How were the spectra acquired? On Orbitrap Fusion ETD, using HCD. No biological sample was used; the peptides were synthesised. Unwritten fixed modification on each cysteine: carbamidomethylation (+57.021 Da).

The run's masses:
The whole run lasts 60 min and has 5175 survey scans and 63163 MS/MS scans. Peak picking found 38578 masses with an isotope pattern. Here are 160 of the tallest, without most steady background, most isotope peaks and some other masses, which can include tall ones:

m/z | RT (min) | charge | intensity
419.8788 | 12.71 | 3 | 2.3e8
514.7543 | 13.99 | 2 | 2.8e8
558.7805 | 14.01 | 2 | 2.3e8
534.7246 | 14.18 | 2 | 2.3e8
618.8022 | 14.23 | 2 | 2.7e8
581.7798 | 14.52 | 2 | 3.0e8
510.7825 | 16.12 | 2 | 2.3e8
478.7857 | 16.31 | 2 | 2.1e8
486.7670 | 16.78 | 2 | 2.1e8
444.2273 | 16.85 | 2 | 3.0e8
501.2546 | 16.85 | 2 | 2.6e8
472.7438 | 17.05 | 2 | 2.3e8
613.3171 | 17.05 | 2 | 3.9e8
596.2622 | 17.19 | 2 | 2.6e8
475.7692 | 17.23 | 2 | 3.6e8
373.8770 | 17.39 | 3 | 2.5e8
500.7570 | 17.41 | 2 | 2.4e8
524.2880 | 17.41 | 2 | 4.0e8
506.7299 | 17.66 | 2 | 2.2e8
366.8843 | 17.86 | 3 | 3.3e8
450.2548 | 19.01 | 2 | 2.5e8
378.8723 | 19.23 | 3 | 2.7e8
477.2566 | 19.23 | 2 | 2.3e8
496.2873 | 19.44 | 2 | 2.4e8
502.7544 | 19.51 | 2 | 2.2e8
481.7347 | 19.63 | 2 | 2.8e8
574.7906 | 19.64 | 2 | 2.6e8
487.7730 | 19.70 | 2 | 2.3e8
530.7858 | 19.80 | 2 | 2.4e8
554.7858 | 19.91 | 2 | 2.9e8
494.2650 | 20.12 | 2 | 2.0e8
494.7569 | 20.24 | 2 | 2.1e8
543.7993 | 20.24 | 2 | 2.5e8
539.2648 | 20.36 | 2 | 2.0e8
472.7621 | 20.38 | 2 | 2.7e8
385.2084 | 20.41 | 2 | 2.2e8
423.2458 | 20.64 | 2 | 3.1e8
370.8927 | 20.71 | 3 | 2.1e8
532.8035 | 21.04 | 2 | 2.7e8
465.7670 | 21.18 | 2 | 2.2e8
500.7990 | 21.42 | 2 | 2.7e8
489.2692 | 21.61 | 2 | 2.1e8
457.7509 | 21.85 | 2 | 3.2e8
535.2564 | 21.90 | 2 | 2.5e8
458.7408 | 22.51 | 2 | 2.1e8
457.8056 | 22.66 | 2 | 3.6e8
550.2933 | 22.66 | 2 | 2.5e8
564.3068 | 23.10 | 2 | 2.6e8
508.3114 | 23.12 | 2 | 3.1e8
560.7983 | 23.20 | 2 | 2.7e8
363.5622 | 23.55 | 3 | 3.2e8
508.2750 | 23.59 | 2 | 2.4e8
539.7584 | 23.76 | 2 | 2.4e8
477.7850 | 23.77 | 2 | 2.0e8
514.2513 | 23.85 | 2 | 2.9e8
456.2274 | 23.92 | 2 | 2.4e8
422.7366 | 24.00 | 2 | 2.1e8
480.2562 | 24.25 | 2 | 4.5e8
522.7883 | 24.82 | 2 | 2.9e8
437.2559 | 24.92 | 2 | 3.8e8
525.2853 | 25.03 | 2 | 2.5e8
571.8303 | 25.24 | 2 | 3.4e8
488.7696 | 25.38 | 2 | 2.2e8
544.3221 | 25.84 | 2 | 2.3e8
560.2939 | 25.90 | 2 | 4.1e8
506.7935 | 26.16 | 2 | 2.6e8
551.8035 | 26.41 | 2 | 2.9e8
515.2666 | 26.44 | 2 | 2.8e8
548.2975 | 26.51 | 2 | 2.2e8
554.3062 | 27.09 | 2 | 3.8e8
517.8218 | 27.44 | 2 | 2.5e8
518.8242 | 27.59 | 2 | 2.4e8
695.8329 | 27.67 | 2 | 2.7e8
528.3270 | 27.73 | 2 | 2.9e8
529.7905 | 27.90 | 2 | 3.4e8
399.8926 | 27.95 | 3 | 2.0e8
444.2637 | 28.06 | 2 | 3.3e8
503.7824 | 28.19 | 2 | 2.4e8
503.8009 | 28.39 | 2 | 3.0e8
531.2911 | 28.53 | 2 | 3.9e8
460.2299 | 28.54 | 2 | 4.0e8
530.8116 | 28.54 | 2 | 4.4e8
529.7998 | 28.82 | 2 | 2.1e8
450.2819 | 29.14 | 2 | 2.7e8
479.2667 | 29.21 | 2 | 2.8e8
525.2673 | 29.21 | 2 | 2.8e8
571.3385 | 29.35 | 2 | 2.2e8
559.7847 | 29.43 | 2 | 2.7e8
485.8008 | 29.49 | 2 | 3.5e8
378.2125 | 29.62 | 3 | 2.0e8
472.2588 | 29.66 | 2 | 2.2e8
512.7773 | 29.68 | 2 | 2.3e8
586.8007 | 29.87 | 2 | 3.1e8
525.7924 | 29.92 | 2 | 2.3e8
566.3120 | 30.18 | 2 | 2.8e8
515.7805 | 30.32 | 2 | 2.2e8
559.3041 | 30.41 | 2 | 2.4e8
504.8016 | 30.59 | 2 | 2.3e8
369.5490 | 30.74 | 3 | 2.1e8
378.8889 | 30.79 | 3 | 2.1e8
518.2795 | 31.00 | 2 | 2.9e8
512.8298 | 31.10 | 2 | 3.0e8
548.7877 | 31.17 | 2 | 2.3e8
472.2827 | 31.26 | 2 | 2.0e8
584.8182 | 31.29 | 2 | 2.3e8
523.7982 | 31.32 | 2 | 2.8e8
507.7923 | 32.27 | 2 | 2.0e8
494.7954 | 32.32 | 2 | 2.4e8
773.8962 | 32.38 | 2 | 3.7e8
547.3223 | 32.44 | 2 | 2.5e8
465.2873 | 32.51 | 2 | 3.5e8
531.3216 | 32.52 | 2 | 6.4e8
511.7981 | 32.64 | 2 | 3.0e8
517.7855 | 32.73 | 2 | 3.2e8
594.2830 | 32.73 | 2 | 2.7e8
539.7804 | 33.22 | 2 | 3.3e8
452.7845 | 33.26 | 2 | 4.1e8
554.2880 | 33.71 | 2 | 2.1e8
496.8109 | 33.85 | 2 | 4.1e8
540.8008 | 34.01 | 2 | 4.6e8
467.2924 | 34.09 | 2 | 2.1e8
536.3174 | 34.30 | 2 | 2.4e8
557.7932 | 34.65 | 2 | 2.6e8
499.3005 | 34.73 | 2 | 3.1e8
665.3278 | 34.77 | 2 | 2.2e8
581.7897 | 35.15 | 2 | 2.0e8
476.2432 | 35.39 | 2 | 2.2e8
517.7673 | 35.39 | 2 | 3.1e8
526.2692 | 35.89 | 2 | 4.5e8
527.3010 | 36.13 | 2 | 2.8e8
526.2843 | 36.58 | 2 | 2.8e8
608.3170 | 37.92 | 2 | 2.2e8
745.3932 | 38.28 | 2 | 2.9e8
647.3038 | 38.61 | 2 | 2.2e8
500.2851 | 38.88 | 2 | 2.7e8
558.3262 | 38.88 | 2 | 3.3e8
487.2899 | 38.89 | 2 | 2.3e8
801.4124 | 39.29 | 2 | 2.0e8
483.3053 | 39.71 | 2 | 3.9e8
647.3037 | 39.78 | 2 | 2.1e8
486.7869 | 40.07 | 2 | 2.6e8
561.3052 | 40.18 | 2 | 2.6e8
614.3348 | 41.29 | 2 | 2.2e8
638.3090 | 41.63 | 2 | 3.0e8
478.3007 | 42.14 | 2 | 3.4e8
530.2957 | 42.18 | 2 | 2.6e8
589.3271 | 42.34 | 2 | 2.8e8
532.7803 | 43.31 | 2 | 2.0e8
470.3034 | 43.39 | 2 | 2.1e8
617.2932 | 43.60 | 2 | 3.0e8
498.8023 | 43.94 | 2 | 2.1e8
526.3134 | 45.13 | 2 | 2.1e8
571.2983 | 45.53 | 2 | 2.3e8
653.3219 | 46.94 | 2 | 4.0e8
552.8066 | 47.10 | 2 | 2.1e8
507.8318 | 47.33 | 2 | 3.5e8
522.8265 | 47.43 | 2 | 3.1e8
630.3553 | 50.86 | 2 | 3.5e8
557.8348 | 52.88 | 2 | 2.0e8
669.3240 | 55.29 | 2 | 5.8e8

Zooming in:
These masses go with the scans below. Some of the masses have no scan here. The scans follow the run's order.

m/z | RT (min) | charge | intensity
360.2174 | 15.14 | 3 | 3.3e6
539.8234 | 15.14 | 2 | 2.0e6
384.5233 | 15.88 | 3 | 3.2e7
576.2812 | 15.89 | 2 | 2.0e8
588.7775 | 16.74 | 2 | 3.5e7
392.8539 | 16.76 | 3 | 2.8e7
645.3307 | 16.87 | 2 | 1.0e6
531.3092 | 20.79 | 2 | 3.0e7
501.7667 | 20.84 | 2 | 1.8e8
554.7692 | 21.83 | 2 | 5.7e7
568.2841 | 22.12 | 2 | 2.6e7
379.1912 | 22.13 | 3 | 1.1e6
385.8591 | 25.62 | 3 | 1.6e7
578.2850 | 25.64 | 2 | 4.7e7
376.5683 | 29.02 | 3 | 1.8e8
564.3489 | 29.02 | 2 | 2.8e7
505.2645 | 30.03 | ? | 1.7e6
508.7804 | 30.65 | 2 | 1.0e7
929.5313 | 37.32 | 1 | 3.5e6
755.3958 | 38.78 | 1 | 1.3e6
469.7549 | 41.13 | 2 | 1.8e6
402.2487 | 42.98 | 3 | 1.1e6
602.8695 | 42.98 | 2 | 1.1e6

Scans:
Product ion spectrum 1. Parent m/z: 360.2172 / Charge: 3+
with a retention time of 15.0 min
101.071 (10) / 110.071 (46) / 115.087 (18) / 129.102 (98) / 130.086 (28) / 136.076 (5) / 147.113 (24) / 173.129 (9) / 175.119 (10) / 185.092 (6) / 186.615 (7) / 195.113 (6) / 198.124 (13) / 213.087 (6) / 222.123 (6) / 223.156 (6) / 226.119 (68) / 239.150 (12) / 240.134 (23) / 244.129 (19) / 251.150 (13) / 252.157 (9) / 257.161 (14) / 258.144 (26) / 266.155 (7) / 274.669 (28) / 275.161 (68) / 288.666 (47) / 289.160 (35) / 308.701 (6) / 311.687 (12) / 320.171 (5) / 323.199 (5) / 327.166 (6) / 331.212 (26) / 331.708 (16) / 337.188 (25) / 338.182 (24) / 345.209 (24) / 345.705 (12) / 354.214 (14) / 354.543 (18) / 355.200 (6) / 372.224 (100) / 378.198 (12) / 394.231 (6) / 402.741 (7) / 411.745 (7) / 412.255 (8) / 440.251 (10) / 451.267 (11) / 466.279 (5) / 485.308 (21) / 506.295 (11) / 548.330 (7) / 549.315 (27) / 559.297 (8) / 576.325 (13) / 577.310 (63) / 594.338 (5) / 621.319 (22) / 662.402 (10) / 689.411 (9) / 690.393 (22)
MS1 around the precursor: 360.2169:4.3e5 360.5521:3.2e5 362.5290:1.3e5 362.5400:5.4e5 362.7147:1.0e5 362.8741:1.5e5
Top hit: QKSLHLPQK
Certainty: secure, 99%
Peak labels:
* 101.071 = a1
* 110.071 = H immonium
* 129.102 = y1-H2O
* 130.086 = y1-NH3
* 147.113 = y1
* 186.615 = y3²⁺
* 198.124 = int(PQ-CO)
* 223.156 = int(LH-CO)
* 226.119 = int(PQ)
* 239.150 = b2-H2O
* 240.134 = b2-NH3
* 251.150 = int(LH)
* 257.161 = b2
* 258.144 = y2-NH3
* 288.666 = b5-H2O²⁺
* 289.160 = b5-NH3²⁺
* 311.687 = y5²⁺
* 320.171 = int(SLH-H2O)
* 327.166 = b3-NH3
* 338.182 = int(SLH)
* 345.209 = b6-H2O²⁺
* 345.705 = b6-H2O²⁺+i
* 354.214 = b6²⁺
* 354.543 = p-NH3³⁺
* 355.200 = y3-NH3
* 372.224 = y3
* 394.231 = b7-NH3²⁺
* 402.741 = b7²⁺
* 411.745 = y7²⁺
* 440.251 = b4-NH3
* 451.267 = int(SLHL)
* 466.279 = int(KSLH)
* 485.308 = y4
* 576.325 = b5-H2O
* 577.310 = b5-NH3
* 594.338 = b5
* 689.411 = b6-H2O
* 690.393 = b6-NH3

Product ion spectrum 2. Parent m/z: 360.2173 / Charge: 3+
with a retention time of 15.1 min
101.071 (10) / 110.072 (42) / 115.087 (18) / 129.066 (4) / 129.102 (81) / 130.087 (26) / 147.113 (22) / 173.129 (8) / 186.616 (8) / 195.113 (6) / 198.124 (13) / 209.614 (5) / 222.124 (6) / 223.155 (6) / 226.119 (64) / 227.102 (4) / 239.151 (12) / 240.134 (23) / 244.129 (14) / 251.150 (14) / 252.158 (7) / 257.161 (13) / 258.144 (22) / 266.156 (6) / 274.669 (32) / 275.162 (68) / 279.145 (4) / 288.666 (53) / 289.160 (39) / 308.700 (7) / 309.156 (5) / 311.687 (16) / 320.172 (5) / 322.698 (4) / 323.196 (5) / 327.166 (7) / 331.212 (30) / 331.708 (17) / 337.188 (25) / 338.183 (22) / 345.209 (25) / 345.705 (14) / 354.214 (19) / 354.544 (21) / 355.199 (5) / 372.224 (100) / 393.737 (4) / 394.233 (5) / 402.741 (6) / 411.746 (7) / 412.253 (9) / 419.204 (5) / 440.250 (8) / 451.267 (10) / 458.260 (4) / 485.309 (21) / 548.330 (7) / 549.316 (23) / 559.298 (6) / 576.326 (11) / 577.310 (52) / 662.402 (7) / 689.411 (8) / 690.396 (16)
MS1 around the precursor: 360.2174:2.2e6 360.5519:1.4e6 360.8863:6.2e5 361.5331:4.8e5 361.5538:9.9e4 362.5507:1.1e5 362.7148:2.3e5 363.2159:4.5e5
Same precursor as scan 1 and at about the same time. Recurring here: scan 1's b6²⁺, b7²⁺, y1, y3, y3²⁺, y4, y5²⁺ and y7²⁺.
Top hit: QKSLHLPQK
Certainty: secure, 99%
Peak labels:
* 101.071 = a1
* 110.072 = H immonium
* 129.102 = y1-H2O
* 130.087 = y1-NH3
* 147.113 = y1
* 186.616 = y3²⁺
* 198.124 = int(PQ-CO)
* 223.155 = int(LH-CO)
* 226.119 = int(PQ)
* 239.151 = b2-H2O
* 240.134 = b2-NH3
* 251.150 = int(LH)
* 257.161 = b2
* 258.144 = y2-NH3
* 288.666 = b5-H2O²⁺
* 289.160 = b5-NH3²⁺
* 311.687 = y5²⁺
* 320.172 = int(SLH-H2O)
* 327.166 = b3-NH3
* 338.183 = int(SLH)
* 345.209 = b6-H2O²⁺
* 345.705 = b6-H2O²⁺+i
* 354.214 = b6²⁺
* 354.544 = p-NH3³⁺
* 355.199 = y3-NH3
* 372.224 = y3
* 393.737 = b7-H2O²⁺
* 402.741 = b7²⁺
* 411.746 = y7²⁺
* 440.250 = b4-NH3
* 451.267 = int(SLHL)
* 458.260 = b8-NH3²⁺
* 485.309 = y4
* 576.326 = b5-H2O
* 577.310 = b5-NH3
* 689.411 = b6-H2O
* 690.396 = b6-NH3

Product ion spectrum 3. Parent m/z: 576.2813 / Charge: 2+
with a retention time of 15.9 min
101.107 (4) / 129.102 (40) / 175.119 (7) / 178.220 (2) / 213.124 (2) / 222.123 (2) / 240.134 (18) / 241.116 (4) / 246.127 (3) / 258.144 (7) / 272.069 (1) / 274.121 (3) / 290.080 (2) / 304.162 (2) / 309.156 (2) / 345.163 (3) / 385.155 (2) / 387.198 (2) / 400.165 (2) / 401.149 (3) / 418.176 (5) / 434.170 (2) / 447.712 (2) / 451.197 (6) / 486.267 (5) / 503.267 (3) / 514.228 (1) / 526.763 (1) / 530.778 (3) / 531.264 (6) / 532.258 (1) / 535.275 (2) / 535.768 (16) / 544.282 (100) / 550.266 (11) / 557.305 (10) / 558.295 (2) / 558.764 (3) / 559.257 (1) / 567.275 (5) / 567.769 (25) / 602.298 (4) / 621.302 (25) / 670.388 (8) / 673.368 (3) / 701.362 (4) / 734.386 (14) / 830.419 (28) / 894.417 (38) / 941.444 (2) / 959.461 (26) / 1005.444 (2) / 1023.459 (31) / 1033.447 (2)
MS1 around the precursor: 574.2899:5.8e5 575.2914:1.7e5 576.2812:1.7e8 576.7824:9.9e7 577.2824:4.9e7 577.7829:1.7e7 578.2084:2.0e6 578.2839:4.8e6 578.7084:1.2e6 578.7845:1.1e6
Top hit: KECLAVM[Oxidation]ER
Certainty: secure, 99%
Peak labels:
* 101.107 = a1
* 175.119 = y1
* 240.134 = b2-H2O
* 241.116 = b2-NH3
* 246.127 = int(CL-CO)
* 258.144 = b2
* 272.069 = int(EC-H2O)
* 274.121 = int(CL)
* 290.080 = int(EC)
* 304.162 = y2
* 345.163 = int(CLA)
* 387.198 = y3-CH4SO
* 400.165 = b3-H2O
* 401.149 = b3-NH3
* 418.176 = b3
* 434.170 = y3-NH3
* 447.712 = y7²⁺
* 451.197 = y3
* 486.267 = y4-CH4SO
* 503.267 = a4
* 514.228 = b4-NH3
* 531.264 = b4
* 532.258 = y4-H2O
* 544.282 = p-CH4SO²⁺
* 550.266 = y4
* 557.305 = y5-CH4SO
* 567.275 = p-H2O²⁺
* 567.769 = p-NH3²⁺
* 602.298 = b5
* 621.302 = y5
* 670.388 = y6-CH4SO
* 673.368 = a6
* 701.362 = b6
* 734.386 = y6
* 830.419 = y7-CH4SO
* 894.417 = y7
* 959.461 = y8-CH4SO
* 1005.444 = y8-H2O
* 1023.459 = y8

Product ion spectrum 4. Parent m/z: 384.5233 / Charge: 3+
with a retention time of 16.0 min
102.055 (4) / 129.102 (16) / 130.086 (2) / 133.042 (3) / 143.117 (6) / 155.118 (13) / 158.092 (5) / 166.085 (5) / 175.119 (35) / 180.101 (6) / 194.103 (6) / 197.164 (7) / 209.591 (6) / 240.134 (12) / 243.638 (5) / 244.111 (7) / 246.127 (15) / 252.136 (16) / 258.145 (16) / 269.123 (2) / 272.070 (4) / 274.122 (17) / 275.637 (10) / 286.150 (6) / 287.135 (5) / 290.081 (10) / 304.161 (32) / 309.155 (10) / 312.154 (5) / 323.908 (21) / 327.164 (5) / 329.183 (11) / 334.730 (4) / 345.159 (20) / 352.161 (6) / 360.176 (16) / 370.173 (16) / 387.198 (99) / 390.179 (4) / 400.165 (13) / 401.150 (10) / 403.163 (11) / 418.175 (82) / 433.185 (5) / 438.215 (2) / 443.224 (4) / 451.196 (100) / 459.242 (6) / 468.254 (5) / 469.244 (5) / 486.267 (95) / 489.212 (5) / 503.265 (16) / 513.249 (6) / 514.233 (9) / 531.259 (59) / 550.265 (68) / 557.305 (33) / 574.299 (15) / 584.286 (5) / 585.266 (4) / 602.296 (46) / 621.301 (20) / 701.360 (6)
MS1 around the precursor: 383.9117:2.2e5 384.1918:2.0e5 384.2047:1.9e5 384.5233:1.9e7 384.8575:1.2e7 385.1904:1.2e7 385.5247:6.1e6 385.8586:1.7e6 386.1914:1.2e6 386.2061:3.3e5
Same neutral mass as scan 3, in a different charge state and at about the same time. The peaks in common include that scan's b4, b5, b6, y1, y2, y3, y4 and y5.
Top hit: KECLAVM[Oxidation]ER
Certainty: secure, 99%
Peak labels:
* 102.055 = E immonium
* 133.042 = C(cam) immonium
* 158.092 = y1-NH3
* 175.119 = y1
* 209.591 = b3²⁺
* 240.134 = b2-H2O
* 243.638 = y4-CH4SO²⁺
* 246.127 = int(CL-CO)
* 258.145 = b2
* 272.070 = int(EC-H2O)
* 274.122 = int(CL)
* 275.637 = y4²⁺
* 286.150 = y2-H2O
* 287.135 = y2-NH3
* 290.081 = int(EC)
* 304.161 = y2
* 345.159 = int(CLA)
* 387.198 = y3-CH4SO
* 390.179 = a3
* 400.165 = b3-H2O
* 401.150 = b3-NH3
* 403.163 = int(ECL)
* 418.175 = b3
* 433.185 = y3-H2O
* 451.196 = y3
* 486.267 = y4-CH4SO
* 503.265 = a4
* 513.249 = b4-H2O
* 514.233 = b4-NH3
* 531.259 = b4
* 550.265 = y4
* 557.305 = y5-CH4SO
* 574.299 = a5
* 584.286 = b5-H2O
* 585.266 = b5-NH3
* 602.296 = b5
* 621.301 = y5
* 701.360 = b6

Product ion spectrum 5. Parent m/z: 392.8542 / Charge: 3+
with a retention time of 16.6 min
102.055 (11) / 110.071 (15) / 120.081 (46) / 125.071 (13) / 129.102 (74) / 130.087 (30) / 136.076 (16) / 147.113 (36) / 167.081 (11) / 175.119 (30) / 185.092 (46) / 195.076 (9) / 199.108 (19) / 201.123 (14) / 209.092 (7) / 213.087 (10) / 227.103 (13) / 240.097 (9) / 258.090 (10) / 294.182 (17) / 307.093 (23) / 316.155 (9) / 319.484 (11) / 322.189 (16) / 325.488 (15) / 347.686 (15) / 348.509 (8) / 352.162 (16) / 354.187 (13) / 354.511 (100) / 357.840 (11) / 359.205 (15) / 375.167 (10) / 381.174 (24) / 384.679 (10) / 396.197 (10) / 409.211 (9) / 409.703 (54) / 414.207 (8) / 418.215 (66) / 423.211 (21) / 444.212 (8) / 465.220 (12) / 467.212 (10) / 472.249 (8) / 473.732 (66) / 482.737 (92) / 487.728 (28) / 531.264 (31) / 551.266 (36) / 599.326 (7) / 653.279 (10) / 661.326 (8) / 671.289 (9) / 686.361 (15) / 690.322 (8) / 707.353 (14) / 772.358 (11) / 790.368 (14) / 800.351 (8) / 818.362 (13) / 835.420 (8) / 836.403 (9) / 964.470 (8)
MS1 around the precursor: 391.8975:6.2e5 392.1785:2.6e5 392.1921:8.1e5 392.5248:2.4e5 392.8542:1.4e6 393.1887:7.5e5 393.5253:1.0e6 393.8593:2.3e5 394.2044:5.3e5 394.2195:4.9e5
Top hit: DPEQRPCFK
Certainty: secure, 99%
Peak labels:
* 102.055 = E immonium
* 120.081 = F immonium
* 129.102 = y1-H2O
* 130.087 = y1-NH3
* 147.113 = y1
* 185.092 = a2
* 195.076 = b2-H2O
* 199.108 = int(PE-CO)
* 209.092 = int(PE-H2O)
* 213.087 = b2
* 227.103 = int(PE)
* 258.090 = int(PC)
* 294.182 = y2
* 354.187 = y5²⁺
* 354.511 = y8³⁺
* 396.197 = int(EQR-H2O)
* 409.703 = y6-NH3²⁺
* 414.207 = int(EQR)
* 418.215 = y6²⁺
* 473.732 = y7-H2O²⁺
* 482.737 = y7²⁺
* 531.264 = y8²⁺
* 551.266 = y4
* 835.420 = y6
* 964.470 = y7

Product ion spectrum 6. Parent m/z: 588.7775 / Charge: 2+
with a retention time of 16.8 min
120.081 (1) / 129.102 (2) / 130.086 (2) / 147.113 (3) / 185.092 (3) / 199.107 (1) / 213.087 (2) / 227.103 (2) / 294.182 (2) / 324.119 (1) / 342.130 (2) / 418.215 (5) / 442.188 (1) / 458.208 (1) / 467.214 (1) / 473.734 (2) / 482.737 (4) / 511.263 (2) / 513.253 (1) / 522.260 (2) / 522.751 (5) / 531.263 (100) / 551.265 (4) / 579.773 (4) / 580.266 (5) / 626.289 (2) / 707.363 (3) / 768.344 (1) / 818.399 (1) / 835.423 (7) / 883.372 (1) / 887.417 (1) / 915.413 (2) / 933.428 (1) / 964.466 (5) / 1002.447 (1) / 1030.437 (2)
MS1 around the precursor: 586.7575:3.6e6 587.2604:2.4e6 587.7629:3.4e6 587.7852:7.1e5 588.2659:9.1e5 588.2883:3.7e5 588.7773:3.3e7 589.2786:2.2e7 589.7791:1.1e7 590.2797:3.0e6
Same neutral mass as scan 5, at another charge and at about the same time. Recurring here: scan 5's y1, y2, y4, y6, y6²⁺, y7, y7²⁺ and y8²⁺.
Top hit: DPEQRPCFK
Certainty: secure, 99%
Peak labels:
* 120.081 = F immonium
* 129.102 = y1-H2O
* 130.086 = y1-NH3
* 147.113 = y1
* 185.092 = a2
* 199.107 = int(PE-CO)
* 213.087 = b2
* 227.103 = int(PE)
* 294.182 = y2
* 324.119 = b3-H2O
* 342.130 = b3
* 418.215 = y6²⁺
* 442.188 = b7²⁺
* 473.734 = y7-H2O²⁺
* 482.737 = y7²⁺
* 511.263 = int(PEQR)
* 522.260 = y8-H2O²⁺
* 522.751 = y8-NH3²⁺
* 531.263 = y8²⁺
* 551.265 = y4
* 579.773 = p-H2O²⁺
* 580.266 = p-NH3²⁺
* 626.289 = b5
* 707.363 = y5
* 768.344 = int(PEQRPC)
* 818.399 = y6-NH3
* 835.423 = y6
* 883.372 = b7
* 964.466 = y7
* 1002.447 = a8
* 1030.437 = b8

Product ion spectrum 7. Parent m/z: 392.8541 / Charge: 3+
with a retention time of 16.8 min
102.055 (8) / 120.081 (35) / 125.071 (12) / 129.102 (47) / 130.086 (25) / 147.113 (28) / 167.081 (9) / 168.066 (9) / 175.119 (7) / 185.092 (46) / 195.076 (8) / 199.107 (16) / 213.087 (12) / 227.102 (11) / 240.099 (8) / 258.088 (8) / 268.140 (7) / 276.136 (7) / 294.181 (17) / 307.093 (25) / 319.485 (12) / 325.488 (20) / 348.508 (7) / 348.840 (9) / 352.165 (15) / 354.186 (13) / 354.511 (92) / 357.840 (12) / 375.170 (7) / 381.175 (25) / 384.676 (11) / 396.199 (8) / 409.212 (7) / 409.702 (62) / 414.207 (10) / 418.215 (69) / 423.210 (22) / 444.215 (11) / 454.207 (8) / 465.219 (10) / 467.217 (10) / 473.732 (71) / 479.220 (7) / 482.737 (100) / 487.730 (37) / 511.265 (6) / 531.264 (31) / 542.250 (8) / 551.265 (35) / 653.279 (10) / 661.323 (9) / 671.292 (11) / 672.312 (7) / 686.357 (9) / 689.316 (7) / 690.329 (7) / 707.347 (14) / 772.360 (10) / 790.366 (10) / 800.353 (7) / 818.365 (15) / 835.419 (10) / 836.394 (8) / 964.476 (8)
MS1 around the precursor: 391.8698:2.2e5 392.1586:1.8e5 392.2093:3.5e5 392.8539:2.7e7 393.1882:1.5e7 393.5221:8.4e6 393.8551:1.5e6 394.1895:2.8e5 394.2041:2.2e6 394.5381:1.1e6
The same neutral mass as scan 6, in a different charge state and at about the same time. Shared peaks include that scan's y1, y2, y4, y6, y6²⁺, y7, y7²⁺ and y8²⁺.
Top hit: DPEQRPCFK
Certainty: secure, 99%
Peak labels:
* 102.055 = E immonium
* 120.081 = F immonium
* 129.102 = y1-H2O
* 130.086 = y1-NH3
* 147.113 = y1
* 185.092 = a2
* 195.076 = b2-H2O
* 199.107 = int(PE-CO)
* 213.087 = b2
* 227.102 = int(PE)
* 258.088 = int(PC)
* 276.136 = y4²⁺
* 294.181 = y2
* 354.186 = y5²⁺
* 354.511 = y8³⁺
* 396.199 = int(EQR-H2O)
* 409.702 = y6-NH3²⁺
* 414.207 = int(EQR)
* 418.215 = y6²⁺
* 454.207 = y3
* 473.732 = y7-H2O²⁺
* 482.737 = y7²⁺
* 511.265 = int(PEQR)
* 531.264 = y8²⁺
* 542.250 = int(QRPC)
* 551.265 = y4
* 835.419 = y6
* 964.476 = y7

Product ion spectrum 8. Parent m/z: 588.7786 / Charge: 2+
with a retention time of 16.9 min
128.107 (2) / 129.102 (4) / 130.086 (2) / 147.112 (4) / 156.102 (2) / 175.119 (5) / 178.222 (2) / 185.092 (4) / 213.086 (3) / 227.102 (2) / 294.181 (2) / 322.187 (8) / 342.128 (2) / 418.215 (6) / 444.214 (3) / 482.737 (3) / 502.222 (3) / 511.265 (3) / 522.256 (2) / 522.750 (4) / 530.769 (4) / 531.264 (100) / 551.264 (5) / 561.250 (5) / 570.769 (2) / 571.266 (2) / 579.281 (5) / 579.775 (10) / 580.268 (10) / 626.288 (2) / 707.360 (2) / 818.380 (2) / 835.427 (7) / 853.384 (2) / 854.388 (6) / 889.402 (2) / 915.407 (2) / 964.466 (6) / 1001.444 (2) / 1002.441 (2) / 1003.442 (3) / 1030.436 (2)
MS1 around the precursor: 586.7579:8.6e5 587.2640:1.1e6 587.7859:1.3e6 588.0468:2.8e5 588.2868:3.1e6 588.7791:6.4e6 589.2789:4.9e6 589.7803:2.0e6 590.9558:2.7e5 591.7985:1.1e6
Same neutral mass as scan 5, at another charge and at about the same time. The peaks in common include scan 5's y1, y2, y4, y6, y6²⁺, y7, y7²⁺ and y8²⁺.
Top hit: DPEQRPCFK
Certainty: secure, 99%
Peak labels:
* 129.102 = y1-H2O
* 130.086 = y1-NH3
* 147.112 = y1
* 185.092 = a2
* 213.086 = b2
* 227.102 = int(PE)
* 294.181 = y2
* 342.128 = b3
* 418.215 = y6²⁺
* 482.737 = y7²⁺
* 511.265 = int(PEQR)
* 522.256 = y8-H2O²⁺
* 522.750 = y8-NH3²⁺
* 531.264 = y8²⁺
* 551.264 = y4
* 579.775 = p-H2O²⁺
* 580.268 = p-NH3²⁺
* 626.288 = b5
* 707.360 = y5
* 835.427 = y6
* 964.466 = y7
* 1002.441 = a8
* 1030.436 = b8

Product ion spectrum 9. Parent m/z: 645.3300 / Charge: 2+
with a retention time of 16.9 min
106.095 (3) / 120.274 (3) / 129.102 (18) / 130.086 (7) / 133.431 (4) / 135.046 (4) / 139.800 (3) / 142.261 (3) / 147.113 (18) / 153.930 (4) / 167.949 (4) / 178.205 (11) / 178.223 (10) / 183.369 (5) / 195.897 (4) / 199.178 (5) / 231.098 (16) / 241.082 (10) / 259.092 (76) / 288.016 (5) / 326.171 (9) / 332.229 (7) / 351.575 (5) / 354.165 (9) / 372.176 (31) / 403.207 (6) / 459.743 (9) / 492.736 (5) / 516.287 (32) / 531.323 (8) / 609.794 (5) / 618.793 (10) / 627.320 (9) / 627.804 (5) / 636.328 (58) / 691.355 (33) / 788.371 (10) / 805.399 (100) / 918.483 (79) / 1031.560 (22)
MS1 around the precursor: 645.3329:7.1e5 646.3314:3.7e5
Top hit: EEIINCAQGKK
Certainty: secure, 98%
Peak labels:
* 129.102 = y1-H2O
* 130.086 = y1-NH3
* 147.113 = y1
* 231.098 = a2
* 241.082 = b2-H2O
* 259.092 = b2
* 332.229 = y3
* 354.165 = b3-H2O
* 372.176 = b3
* 403.207 = y7²⁺
* 459.743 = y8²⁺
* 516.287 = y9²⁺
* 531.323 = y5
* 636.328 = p-H2O²⁺
* 691.355 = y6
* 788.371 = y7-NH3
* 805.399 = y7
* 918.483 = y8
* 1031.560 = y9

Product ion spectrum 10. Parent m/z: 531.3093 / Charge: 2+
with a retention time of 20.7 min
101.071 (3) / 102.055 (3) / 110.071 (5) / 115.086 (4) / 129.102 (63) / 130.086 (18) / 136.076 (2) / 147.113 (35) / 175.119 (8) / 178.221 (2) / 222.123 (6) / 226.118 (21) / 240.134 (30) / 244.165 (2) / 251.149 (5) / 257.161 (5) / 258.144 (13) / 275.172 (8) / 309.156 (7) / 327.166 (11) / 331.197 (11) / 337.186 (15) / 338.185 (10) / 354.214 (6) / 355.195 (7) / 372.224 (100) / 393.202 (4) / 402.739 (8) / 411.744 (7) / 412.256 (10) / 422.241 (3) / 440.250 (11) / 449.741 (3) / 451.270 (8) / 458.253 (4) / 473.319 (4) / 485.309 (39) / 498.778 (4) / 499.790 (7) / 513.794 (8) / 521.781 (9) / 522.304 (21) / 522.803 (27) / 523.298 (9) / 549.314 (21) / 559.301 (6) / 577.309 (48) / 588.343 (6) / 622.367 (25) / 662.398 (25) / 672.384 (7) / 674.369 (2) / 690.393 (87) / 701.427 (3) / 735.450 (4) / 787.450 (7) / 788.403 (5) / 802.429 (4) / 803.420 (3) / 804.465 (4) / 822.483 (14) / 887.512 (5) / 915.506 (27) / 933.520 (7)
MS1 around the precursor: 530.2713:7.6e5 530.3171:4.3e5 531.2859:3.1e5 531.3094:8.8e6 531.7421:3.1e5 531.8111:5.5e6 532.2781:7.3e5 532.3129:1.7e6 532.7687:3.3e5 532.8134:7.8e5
Against scan 1, this peptide measures about 17.03 Da lighter. The peaks in common include that scan's y1, y3, y4 and y7²⁺. Shifted by that mass: that scan's b2 to 240.134, b5 to 577.309.
Top hit: [Gln->pyro-Glu]-QKSLHLPQK
Certainty: secure, 99%
Peak labels:
* 101.071 = Q immonium
* 110.071 = H immonium
* 129.102 = y1-H2O
* 130.086 = y1-NH3
* 147.113 = y1
* 222.123 = b2-H2O
* 226.118 = int(PQ)
* 240.134 = b2
* 251.149 = int(LH)
* 257.161 = y2-H2O
* 258.144 = y2-NH3
* 275.172 = y2
* 309.156 = b3-H2O
* 327.166 = b3
* 337.186 = b6-NH3²⁺
* 338.185 = int(SLH)
* 354.214 = y3-H2O
* 355.195 = y3-NH3
* 372.224 = y3
* 402.739 = y7-H2O²⁺
* 411.744 = y7²⁺
* 412.256 = a4
* 422.241 = b4-H2O
* 440.250 = b4
* 449.741 = b8-NH3²⁺
* 451.270 = int(SLHL)
* 458.253 = b8²⁺
* 485.309 = y4
* 522.304 = p-H2O²⁺
* 522.803 = p-H2O²⁺+i
* 523.298 = p-H2O²⁺+2i
* 549.314 = a5
* 559.301 = b5-H2O
* 577.309 = b5
* 622.367 = y5
* 662.398 = a6
* 672.384 = b6-H2O
* 690.393 = b6
* 735.450 = y6
* 787.450 = b7
* 804.465 = y7-H2O
* 822.483 = y7
* 887.512 = a8
* 915.506 = b8

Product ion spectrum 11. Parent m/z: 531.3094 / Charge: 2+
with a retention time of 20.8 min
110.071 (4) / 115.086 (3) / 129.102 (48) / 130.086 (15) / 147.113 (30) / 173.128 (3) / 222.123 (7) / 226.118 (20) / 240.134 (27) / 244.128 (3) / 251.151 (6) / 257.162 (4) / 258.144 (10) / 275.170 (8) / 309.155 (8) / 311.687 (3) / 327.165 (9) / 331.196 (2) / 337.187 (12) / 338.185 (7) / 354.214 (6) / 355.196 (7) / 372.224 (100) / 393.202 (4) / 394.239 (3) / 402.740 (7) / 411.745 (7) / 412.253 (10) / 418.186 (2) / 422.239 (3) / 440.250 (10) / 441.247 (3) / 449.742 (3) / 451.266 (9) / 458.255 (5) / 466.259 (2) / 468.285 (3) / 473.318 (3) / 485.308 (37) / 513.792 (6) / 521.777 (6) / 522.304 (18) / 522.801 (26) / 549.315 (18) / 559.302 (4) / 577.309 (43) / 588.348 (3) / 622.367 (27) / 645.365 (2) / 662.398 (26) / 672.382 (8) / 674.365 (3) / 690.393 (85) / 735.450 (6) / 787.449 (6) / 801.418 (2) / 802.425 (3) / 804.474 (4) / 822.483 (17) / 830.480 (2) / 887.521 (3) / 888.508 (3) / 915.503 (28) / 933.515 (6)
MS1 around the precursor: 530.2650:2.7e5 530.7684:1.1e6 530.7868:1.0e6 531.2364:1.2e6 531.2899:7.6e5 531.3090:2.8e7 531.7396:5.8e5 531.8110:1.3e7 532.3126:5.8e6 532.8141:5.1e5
Same precursor as scan 10 and at about the same time. Shared peaks include scan 10's y1, y2, y3, y4, y5, y6, y7 and y7²⁺.
Top hit: [Gln->pyro-Glu]-QKSLHLPQK
Certainty: secure, 99%
Peak labels:
* 110.071 = H immonium
* 129.102 = y1-H2O
* 130.086 = y1-NH3
* 147.113 = y1
* 222.123 = b2-H2O
* 226.118 = int(PQ)
* 240.134 = b2
* 251.151 = int(LH)
* 257.162 = y2-H2O
* 258.144 = y2-NH3
* 275.170 = y2
* 309.155 = b3-H2O
* 311.687 = y5²⁺
* 327.165 = b3
* 337.187 = b6-NH3²⁺
* 338.185 = int(SLH)
* 354.214 = y3-H2O
* 355.196 = y3-NH3
* 372.224 = y3
* 402.740 = y7-H2O²⁺
* 411.745 = y7²⁺
* 412.253 = a4
* 422.239 = b4-H2O
* 440.250 = b4
* 441.247 = b4+i
* 449.742 = b8-NH3²⁺
* 451.266 = int(SLHL)
* 458.255 = b8²⁺
* 468.285 = y4-NH3
* 485.308 = y4
* 522.304 = p-H2O²⁺
* 549.315 = a5
* 559.302 = b5-H2O
* 577.309 = b5
* 622.367 = y5
* 662.398 = a6
* 672.382 = b6-H2O
* 690.393 = b6
* 735.450 = y6
* 787.449 = b7
* 804.474 = y7-H2O
* 822.483 = y7
* 887.521 = a8
* 915.503 = b8

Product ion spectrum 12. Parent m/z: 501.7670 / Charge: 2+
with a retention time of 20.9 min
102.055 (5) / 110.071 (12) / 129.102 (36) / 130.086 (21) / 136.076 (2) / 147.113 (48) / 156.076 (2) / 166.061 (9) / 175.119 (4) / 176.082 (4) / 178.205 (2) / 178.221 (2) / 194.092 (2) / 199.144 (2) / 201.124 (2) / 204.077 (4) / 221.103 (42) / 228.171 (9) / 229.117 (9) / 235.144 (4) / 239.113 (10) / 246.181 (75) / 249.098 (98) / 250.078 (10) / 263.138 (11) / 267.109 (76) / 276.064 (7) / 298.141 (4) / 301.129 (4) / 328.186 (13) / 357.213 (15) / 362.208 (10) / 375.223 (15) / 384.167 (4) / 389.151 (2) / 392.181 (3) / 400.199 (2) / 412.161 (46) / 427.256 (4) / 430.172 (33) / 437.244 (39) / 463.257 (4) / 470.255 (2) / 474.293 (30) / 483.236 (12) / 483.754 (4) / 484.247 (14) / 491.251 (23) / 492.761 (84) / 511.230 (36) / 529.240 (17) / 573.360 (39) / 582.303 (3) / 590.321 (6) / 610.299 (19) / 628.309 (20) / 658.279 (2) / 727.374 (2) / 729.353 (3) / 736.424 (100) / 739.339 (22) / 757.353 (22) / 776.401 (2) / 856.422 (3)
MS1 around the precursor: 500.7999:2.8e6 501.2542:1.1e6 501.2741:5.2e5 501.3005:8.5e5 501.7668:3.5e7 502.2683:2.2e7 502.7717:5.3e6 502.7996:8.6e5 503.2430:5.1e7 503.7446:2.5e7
Top hit: EHYVVEVK
Certainty: secure, 99%
Peak labels:
* 102.055 = a1
* 110.071 = H immonium
* 129.102 = y1-H2O
* 130.086 = y1-NH3
* 136.076 = Y immonium
* 147.113 = y1
* 199.144 = int(VV)
* 201.124 = int(VE-CO)
* 228.171 = y2-H2O
* 229.117 = int(VE)
* 235.144 = int(YV-CO)
* 239.113 = a2
* 246.181 = y2
* 249.098 = b2-H2O
* 263.138 = int(YV)
* 267.109 = b2
* 301.129 = int(HY)
* 328.186 = int(VVE)
* 357.213 = y3-H2O
* 362.208 = int(YVV)
* 375.223 = y3
* 400.199 = int(HYV)
* 412.161 = b3-H2O
* 427.256 = int(VVEV)
* 430.172 = b3
* 437.244 = y7²⁺
* 474.293 = y4
* 491.251 = int(YVVE)
* 492.761 = p-H2O²⁺
* 511.230 = b4-H2O
* 529.240 = b4
* 573.360 = y5
* 610.299 = b5-H2O
* 628.309 = b5
* 729.353 = a6
* 736.424 = y6
* 739.339 = b6-H2O
* 757.353 = b6
* 856.422 = b7

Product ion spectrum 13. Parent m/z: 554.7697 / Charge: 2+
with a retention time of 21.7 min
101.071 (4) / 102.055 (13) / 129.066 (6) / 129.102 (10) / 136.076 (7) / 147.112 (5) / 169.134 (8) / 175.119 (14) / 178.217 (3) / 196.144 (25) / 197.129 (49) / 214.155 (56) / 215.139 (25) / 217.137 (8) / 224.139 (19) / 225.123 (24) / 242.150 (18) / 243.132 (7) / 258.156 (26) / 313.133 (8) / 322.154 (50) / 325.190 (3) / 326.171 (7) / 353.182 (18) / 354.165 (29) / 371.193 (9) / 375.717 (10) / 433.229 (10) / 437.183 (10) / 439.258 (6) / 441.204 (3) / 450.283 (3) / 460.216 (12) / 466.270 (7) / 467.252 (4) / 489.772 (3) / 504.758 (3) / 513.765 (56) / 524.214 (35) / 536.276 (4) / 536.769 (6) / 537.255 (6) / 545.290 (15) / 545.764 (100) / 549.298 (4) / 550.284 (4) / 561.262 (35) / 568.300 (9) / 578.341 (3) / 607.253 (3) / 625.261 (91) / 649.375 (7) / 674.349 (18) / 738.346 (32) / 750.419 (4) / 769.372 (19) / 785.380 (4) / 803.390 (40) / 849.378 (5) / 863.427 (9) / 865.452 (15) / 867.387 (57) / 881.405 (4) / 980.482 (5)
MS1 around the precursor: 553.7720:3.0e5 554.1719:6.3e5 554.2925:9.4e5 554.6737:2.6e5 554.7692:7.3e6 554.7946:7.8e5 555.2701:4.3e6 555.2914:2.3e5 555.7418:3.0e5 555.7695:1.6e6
Top hit: QIEITSDM[Oxidation]R
Certainty: secure, 99%
Peak labels:
* 101.071 = a1
* 102.055 = E immonium
* 175.119 = y1
* 197.129 = int(IT-H2O)
* 214.155 = a2
* 215.139 = int(IT)
* 224.139 = b2-H2O
* 225.123 = b2-NH3
* 242.150 = b2
* 243.132 = int(IE)
* 258.156 = y2-CH4SO
* 313.133 = y5²⁺
* 322.154 = y2
* 353.182 = b3-H2O
* 354.165 = b3-NH3
* 371.193 = b3
* 437.183 = y3
* 460.216 = y4-CH4SO
* 466.270 = b4-H2O
* 467.252 = b4-NH3
* 524.214 = y4
* 545.764 = p-H2O²⁺
* 561.262 = y5-CH4SO
* 568.300 = b5-NH3
* 607.253 = y5-H2O
* 625.261 = y5
* 674.349 = y6-CH4SO
* 738.346 = y6
* 769.372 = b7-H2O
* 803.390 = y7-CH4SO
* 849.378 = y7-H2O
* 867.387 = y7
* 980.482 = y8

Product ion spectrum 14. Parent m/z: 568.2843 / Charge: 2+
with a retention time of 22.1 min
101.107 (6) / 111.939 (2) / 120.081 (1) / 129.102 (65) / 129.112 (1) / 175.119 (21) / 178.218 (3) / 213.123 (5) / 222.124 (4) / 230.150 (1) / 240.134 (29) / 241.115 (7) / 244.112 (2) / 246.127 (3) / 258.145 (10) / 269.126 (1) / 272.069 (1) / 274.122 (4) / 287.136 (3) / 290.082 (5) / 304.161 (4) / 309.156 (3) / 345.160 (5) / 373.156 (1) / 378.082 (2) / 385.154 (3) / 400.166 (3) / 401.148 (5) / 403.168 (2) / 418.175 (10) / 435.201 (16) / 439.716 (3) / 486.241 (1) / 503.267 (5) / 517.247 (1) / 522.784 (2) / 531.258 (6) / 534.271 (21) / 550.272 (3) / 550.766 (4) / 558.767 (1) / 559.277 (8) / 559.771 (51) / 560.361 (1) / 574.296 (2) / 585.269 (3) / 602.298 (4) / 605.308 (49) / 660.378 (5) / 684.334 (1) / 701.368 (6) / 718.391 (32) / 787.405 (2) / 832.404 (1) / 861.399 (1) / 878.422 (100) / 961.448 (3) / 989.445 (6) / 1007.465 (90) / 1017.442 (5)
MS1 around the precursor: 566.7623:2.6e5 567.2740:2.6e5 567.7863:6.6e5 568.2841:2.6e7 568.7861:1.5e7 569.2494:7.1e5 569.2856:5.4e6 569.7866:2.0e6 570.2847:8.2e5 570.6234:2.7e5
Relative to scan 3, this peptide measures about 15.99 Da lighter. Recurring here: scan 3's b2, b3, b4, b5, b6, y1 and y2. Shifted by that mass: scan 3's y3 to 435.201, y4 to 534.271, y5 to 605.308, y6 to 718.391, y7 to 878.422.
Top hit: KECLAVMER
Certainty: secure, 99%
Peak labels:
* 101.107 = a1
* 129.112 = R immonium
* 175.119 = y1
* 230.150 = a2
* 240.134 = b2-H2O
* 241.115 = b2-NH3
* 246.127 = int(CL-CO)
* 258.145 = b2
* 272.069 = int(EC-H2O)
* 274.122 = int(CL)
* 287.136 = y2-NH3
* 290.082 = int(EC)
* 304.161 = y2
* 345.160 = int(CLA)
* 385.154 = int(ECL-H2O)
* 400.166 = b3-H2O
* 401.148 = b3-NH3
* 403.168 = int(ECL)
* 418.175 = b3
* 435.201 = y3
* 439.716 = y7²⁺
* 503.267 = a4
* 517.247 = y4-NH3
* 531.258 = b4
* 534.271 = y4
* 559.277 = p-H2O²⁺
* 559.771 = p-NH3²⁺
* 574.296 = a5
* 585.269 = b5-NH3
* 602.298 = b5
* 605.308 = y5
* 684.334 = b6-NH3
* 701.368 = b6
* 718.391 = y6
* 832.404 = b7
* 861.399 = y7-NH3
* 878.422 = y7
* 961.448 = b8
* 989.445 = y8-H2O
* 1007.465 = y8

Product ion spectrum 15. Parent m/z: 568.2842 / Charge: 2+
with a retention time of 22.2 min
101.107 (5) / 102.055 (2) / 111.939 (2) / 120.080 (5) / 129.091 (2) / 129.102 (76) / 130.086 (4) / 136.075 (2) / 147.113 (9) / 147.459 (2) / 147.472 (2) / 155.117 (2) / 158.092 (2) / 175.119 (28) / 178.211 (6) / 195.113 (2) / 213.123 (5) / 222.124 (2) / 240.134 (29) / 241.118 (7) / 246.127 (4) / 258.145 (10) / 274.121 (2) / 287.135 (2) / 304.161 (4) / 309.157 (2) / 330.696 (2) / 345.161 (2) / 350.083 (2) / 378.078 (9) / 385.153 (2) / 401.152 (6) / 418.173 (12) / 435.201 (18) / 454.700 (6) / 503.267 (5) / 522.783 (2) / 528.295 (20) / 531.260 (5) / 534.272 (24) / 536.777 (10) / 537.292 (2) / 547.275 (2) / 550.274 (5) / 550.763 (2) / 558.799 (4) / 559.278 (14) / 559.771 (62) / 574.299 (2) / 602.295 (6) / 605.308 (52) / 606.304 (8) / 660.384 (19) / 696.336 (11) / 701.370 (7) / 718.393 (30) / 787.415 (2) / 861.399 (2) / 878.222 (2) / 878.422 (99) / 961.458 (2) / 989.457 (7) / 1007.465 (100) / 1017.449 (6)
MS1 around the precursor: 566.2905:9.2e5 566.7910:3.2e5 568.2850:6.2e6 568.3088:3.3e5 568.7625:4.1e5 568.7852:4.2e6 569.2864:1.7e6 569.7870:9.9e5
Same precursor as scan 14 and at about the same time. The peaks in common include scan 14's y1, y2, y3, y4, y5, y6, y7 and y8.
Top hit: KECLAVMER
Certainty: secure, 99%
Peak labels:
* 101.107 = a1
* 102.055 = E immonium
* 158.092 = y1-NH3
* 175.119 = y1
* 240.134 = b2-H2O
* 241.118 = b2-NH3
* 246.127 = int(CL-CO)
* 258.145 = b2
* 274.121 = int(CL)
* 287.135 = y2-NH3
* 304.161 = y2
* 345.161 = int(CLA)
* 401.152 = b3-NH3
* 418.173 = b3
* 435.201 = y3
* 503.267 = a4
* 531.260 = b4
* 534.272 = y4
* 559.278 = p-H2O²⁺
* 559.771 = p-NH3²⁺
* 574.299 = a5
* 602.295 = b5
* 605.308 = y5
* 606.304 = y5+i
* 701.370 = b6
* 718.393 = y6
* 861.399 = y7-NH3
* 878.422 = y7
* 961.458 = b8
* 989.457 = y8-H2O
* 1007.465 = y8

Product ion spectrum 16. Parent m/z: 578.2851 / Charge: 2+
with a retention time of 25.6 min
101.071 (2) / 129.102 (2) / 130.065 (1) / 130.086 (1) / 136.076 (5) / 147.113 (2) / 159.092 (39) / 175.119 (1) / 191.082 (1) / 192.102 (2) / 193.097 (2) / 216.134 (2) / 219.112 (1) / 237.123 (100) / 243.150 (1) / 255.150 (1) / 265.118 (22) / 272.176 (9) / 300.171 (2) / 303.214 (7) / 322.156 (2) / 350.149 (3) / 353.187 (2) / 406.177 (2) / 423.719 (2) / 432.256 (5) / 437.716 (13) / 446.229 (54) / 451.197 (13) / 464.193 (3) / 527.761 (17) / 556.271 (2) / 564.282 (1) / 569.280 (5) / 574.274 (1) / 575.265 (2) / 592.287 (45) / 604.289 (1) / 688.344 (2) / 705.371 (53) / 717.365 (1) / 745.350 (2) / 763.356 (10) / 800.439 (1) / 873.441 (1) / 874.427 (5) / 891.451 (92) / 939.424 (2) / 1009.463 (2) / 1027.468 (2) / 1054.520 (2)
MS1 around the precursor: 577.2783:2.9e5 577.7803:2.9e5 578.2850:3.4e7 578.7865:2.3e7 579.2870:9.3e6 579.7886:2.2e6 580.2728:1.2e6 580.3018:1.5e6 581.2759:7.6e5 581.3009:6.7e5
Top hit: TYWICERK
Certainty: secure, 99%
Peak labels:
* 129.102 = y1-H2O
* 130.086 = y1-NH3
* 136.076 = Y immonium
* 147.113 = y1
* 159.092 = W immonium
* 237.123 = a2
* 265.118 = b2
* 272.176 = int(WI-CO)
* 300.171 = int(WI)
* 303.214 = y2
* 322.156 = int(YW-CO)
* 350.149 = int(YW)
* 353.187 = y5²⁺
* 432.256 = y3
* 437.716 = y6-NH3²⁺
* 446.229 = y6²⁺
* 451.197 = b3
* 527.761 = y7²⁺
* 564.282 = b4
* 569.280 = p-H2O²⁺
* 574.274 = y4-H2O
* 575.265 = y4-NH3
* 592.287 = y4
* 688.344 = y5-NH3
* 705.371 = y5
* 873.441 = y6-H2O
* 874.427 = y6-NH3
* 891.451 = y6
* 1009.463 = b7
* 1054.520 = y7

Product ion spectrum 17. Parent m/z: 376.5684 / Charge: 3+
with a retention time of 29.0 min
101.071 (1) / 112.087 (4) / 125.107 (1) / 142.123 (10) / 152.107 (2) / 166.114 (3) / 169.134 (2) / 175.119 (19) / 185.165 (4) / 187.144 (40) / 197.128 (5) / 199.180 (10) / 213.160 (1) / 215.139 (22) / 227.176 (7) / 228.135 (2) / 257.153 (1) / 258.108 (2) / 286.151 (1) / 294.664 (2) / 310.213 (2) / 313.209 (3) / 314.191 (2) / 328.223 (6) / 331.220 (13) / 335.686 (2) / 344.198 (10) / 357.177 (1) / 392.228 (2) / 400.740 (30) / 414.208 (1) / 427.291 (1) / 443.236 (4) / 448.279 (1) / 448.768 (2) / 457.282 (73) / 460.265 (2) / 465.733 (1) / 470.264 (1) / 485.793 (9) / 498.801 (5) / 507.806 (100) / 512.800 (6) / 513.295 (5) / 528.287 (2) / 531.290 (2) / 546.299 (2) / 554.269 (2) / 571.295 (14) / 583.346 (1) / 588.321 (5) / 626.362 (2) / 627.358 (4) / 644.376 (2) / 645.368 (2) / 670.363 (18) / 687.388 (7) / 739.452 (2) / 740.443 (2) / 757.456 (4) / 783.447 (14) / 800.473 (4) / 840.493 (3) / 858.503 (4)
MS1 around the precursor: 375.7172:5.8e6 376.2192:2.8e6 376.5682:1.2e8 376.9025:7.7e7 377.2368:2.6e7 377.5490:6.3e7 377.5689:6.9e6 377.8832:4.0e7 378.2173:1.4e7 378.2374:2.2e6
Top hit: ITLLVQERR
Certainty: secure, 99%
Peak labels:
* 101.071 = Q immonium
* 112.087 = R-NH3 immonium
* 166.114 = y2²⁺
* 175.119 = y1
* 185.165 = int(LV-CO)
* 187.144 = a2
* 197.128 = b2-H2O
* 199.180 = int(LL-CO)
* 213.160 = int(LV)
* 215.139 = b2
* 227.176 = int(LL)
* 228.135 = int(VQ)
* 258.108 = int(QE)
* 286.151 = y4-NH3²⁺
* 294.664 = y4²⁺
* 310.213 = b3-H2O
* 313.209 = y2-H2O
* 314.191 = y2-NH3
* 328.223 = b3
* 331.220 = y2
* 335.686 = y5-NH3²⁺
* 344.198 = y5²⁺
* 357.177 = int(VQE)
* 392.228 = y6-NH3²⁺
* 400.740 = y6²⁺
* 414.208 = int(QER)
* 427.291 = int(TLLV)
* 443.236 = y3-NH3
* 448.279 = y7-H2O²⁺
* 448.768 = y7-NH3²⁺
* 457.282 = y7²⁺
* 460.265 = y3
* 470.264 = int(LVQE)
* 498.801 = y8-H2O²⁺
* 507.806 = y8²⁺
* 571.295 = y4-NH3
* 588.321 = y4
* 670.363 = y5-NH3
* 687.388 = y5
* 783.447 = y6-NH3
* 800.473 = y6

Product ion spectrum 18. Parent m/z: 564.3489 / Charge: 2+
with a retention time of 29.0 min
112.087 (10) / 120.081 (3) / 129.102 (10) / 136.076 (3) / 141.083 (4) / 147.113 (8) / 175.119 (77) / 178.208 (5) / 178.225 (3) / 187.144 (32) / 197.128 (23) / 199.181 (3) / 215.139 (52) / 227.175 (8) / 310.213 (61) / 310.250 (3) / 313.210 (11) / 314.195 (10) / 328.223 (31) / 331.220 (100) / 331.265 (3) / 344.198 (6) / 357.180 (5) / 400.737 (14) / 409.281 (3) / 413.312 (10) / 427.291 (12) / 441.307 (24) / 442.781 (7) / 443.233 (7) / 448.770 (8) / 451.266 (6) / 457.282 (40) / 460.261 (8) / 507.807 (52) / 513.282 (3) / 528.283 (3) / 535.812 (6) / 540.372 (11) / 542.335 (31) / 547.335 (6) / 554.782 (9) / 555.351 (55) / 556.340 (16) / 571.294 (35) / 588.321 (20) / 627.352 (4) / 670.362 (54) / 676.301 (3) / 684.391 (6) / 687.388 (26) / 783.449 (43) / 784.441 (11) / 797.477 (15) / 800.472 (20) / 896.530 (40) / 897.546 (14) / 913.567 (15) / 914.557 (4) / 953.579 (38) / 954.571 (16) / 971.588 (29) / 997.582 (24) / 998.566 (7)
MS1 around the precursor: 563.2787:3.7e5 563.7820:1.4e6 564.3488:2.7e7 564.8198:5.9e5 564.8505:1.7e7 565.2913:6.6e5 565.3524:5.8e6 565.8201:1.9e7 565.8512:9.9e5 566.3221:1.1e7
The same neutral mass as scan 17, at another charge and at about the same time. Shared peaks include scan 17's y3, y4, y5, y5²⁺, y6, y6²⁺, y7²⁺ and y8²⁺.
Top hit: ITLLVQERR
Certainty: secure, 99%
Peak labels:
* 112.087 = R-NH3 immonium
* 175.119 = y1
* 187.144 = a2
* 197.128 = b2-H2O
* 199.181 = int(LL-CO)
* 215.139 = b2
* 227.175 = int(LL)
* 310.213 = b3-H2O
* 313.210 = y2-H2O
* 314.195 = y2-NH3
* 328.223 = b3
* 331.220 = y2
* 344.198 = y5²⁺
* 357.180 = int(VQE)
* 400.737 = y6²⁺
* 413.312 = a4
* 427.291 = int(TLLV)
* 441.307 = b4
* 443.233 = y3-NH3
* 448.770 = y7-NH3²⁺
* 457.282 = y7²⁺
* 460.261 = y3
* 507.807 = y8²⁺
* 513.282 = int(VQER)
* 540.372 = b5
* 571.294 = y4-NH3
* 588.321 = y4
* 670.362 = y5-NH3
* 687.388 = y5
* 783.449 = y6-NH3
* 784.441 = y6-NH3+i
* 797.477 = b7
* 800.472 = y6
* 896.530 = y7-NH3
* 897.546 = y7-NH3+i
* 913.567 = y7
* 914.557 = y7+i
* 953.579 = b8
* 954.571 = b8+i
* 997.582 = y8-NH3

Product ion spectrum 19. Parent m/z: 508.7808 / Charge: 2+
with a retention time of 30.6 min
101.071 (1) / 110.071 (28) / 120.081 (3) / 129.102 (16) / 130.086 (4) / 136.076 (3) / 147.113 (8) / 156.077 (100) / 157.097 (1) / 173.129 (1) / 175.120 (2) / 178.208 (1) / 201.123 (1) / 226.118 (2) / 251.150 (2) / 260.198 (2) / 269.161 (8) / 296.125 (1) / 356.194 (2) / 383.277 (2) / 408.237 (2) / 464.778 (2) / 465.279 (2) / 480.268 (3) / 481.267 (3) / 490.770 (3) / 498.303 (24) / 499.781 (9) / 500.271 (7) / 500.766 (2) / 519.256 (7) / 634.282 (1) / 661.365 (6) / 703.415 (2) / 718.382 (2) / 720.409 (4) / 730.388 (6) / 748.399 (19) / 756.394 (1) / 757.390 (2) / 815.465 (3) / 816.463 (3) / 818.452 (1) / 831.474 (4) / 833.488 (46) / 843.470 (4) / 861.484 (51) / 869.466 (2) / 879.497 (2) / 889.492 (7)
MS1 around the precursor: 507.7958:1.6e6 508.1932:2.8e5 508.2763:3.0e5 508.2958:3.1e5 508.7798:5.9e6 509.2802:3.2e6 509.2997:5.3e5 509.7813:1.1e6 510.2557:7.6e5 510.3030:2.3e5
Top hit: RLLDYSLH
Certainty: secure, 99%
Peak labels:
* 110.071 = H immonium
* 136.076 = Y immonium
* 156.077 = y1
* 173.129 = int(SL-CO)
* 201.123 = int(SL)
* 251.150 = y2-H2O
* 269.161 = y2
* 356.194 = y3
* 383.277 = b3
* 498.303 = b4
* 500.271 = p-NH3²⁺
* 500.766 = p-NH3²⁺+i
* 519.256 = y4
* 634.282 = y5
* 661.365 = b5
* 720.409 = a6
* 730.388 = b6-H2O
* 748.399 = b6
* 833.488 = a7
* 843.470 = b7-H2O
* 861.484 = b7

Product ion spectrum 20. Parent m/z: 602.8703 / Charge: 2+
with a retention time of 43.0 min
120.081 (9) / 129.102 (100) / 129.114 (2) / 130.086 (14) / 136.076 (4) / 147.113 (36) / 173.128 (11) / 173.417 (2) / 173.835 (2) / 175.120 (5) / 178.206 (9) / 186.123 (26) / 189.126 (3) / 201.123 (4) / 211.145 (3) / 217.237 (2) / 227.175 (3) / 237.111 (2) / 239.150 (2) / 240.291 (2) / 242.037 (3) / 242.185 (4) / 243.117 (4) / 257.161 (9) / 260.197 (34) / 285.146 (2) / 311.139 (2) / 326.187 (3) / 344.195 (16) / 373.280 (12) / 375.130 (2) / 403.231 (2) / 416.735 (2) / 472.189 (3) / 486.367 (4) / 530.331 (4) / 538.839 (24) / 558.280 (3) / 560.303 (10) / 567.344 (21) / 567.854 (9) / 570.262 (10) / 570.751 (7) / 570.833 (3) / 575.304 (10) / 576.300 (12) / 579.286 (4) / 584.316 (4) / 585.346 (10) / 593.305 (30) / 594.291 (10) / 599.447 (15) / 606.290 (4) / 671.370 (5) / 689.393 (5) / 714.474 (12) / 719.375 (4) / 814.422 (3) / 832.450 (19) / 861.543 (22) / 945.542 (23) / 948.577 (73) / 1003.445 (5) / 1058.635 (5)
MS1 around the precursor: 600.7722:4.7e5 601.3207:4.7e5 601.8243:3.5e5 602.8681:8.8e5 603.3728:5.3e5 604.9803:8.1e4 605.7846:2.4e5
Top hit: AGKSFDLLILK
Certainty: secure, 99%
Peak labels:
* 120.081 = F immonium
* 129.102 = y1-H2O
* 130.086 = y1-NH3
* 147.113 = y1
* 186.123 = int(GK)
* 227.175 = int(LL)
* 239.150 = b3-H2O
* 242.185 = y2-H2O
* 257.161 = b3
* 260.197 = y2
* 326.187 = b4-H2O
* 344.195 = b4
* 373.280 = y3
* 416.735 = b8²⁺
* 486.367 = y4
* 530.331 = y9-NH3²⁺
* 538.839 = y9²⁺
* 567.344 = y10²⁺
* 567.854 = y10²⁺+i
* 599.447 = y5
* 606.290 = b6
* 714.474 = y6
* 719.375 = b7
* 832.450 = b8
* 861.543 = y7
* 945.542 = b9
* 948.577 = y8
* 1058.635 = b10

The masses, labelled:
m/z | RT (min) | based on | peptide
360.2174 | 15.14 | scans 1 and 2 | QKSLHLPQK
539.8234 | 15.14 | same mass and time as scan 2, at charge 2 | QKSLHLPQK
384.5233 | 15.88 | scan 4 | KECLAVM[Oxidation]ER
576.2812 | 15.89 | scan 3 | KECLAVM[Oxidation]ER
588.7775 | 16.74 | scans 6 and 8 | DPEQRPCFK
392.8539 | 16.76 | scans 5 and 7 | DPEQRPCFK
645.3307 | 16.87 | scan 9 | EEIINCAQGKK
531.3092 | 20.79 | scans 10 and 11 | [Gln->pyro-Glu]-QKSLHLPQK
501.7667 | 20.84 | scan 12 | EHYVVEVK
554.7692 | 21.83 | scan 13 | QIEITSDM[Oxidation]R
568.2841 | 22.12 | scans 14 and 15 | KECLAVMER
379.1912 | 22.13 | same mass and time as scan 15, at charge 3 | KECLAVMER
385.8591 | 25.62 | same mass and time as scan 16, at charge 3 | TYWICERK
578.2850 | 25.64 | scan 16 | TYWICERK
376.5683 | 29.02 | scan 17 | ITLLVQERR
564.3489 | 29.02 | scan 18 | ITLLVQERR
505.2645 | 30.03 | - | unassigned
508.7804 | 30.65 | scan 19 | RLLDYSLH
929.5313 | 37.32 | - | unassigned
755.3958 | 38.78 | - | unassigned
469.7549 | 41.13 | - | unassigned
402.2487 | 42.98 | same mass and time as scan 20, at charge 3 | AGKSFDLLILK
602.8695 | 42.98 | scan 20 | AGKSFDLLILK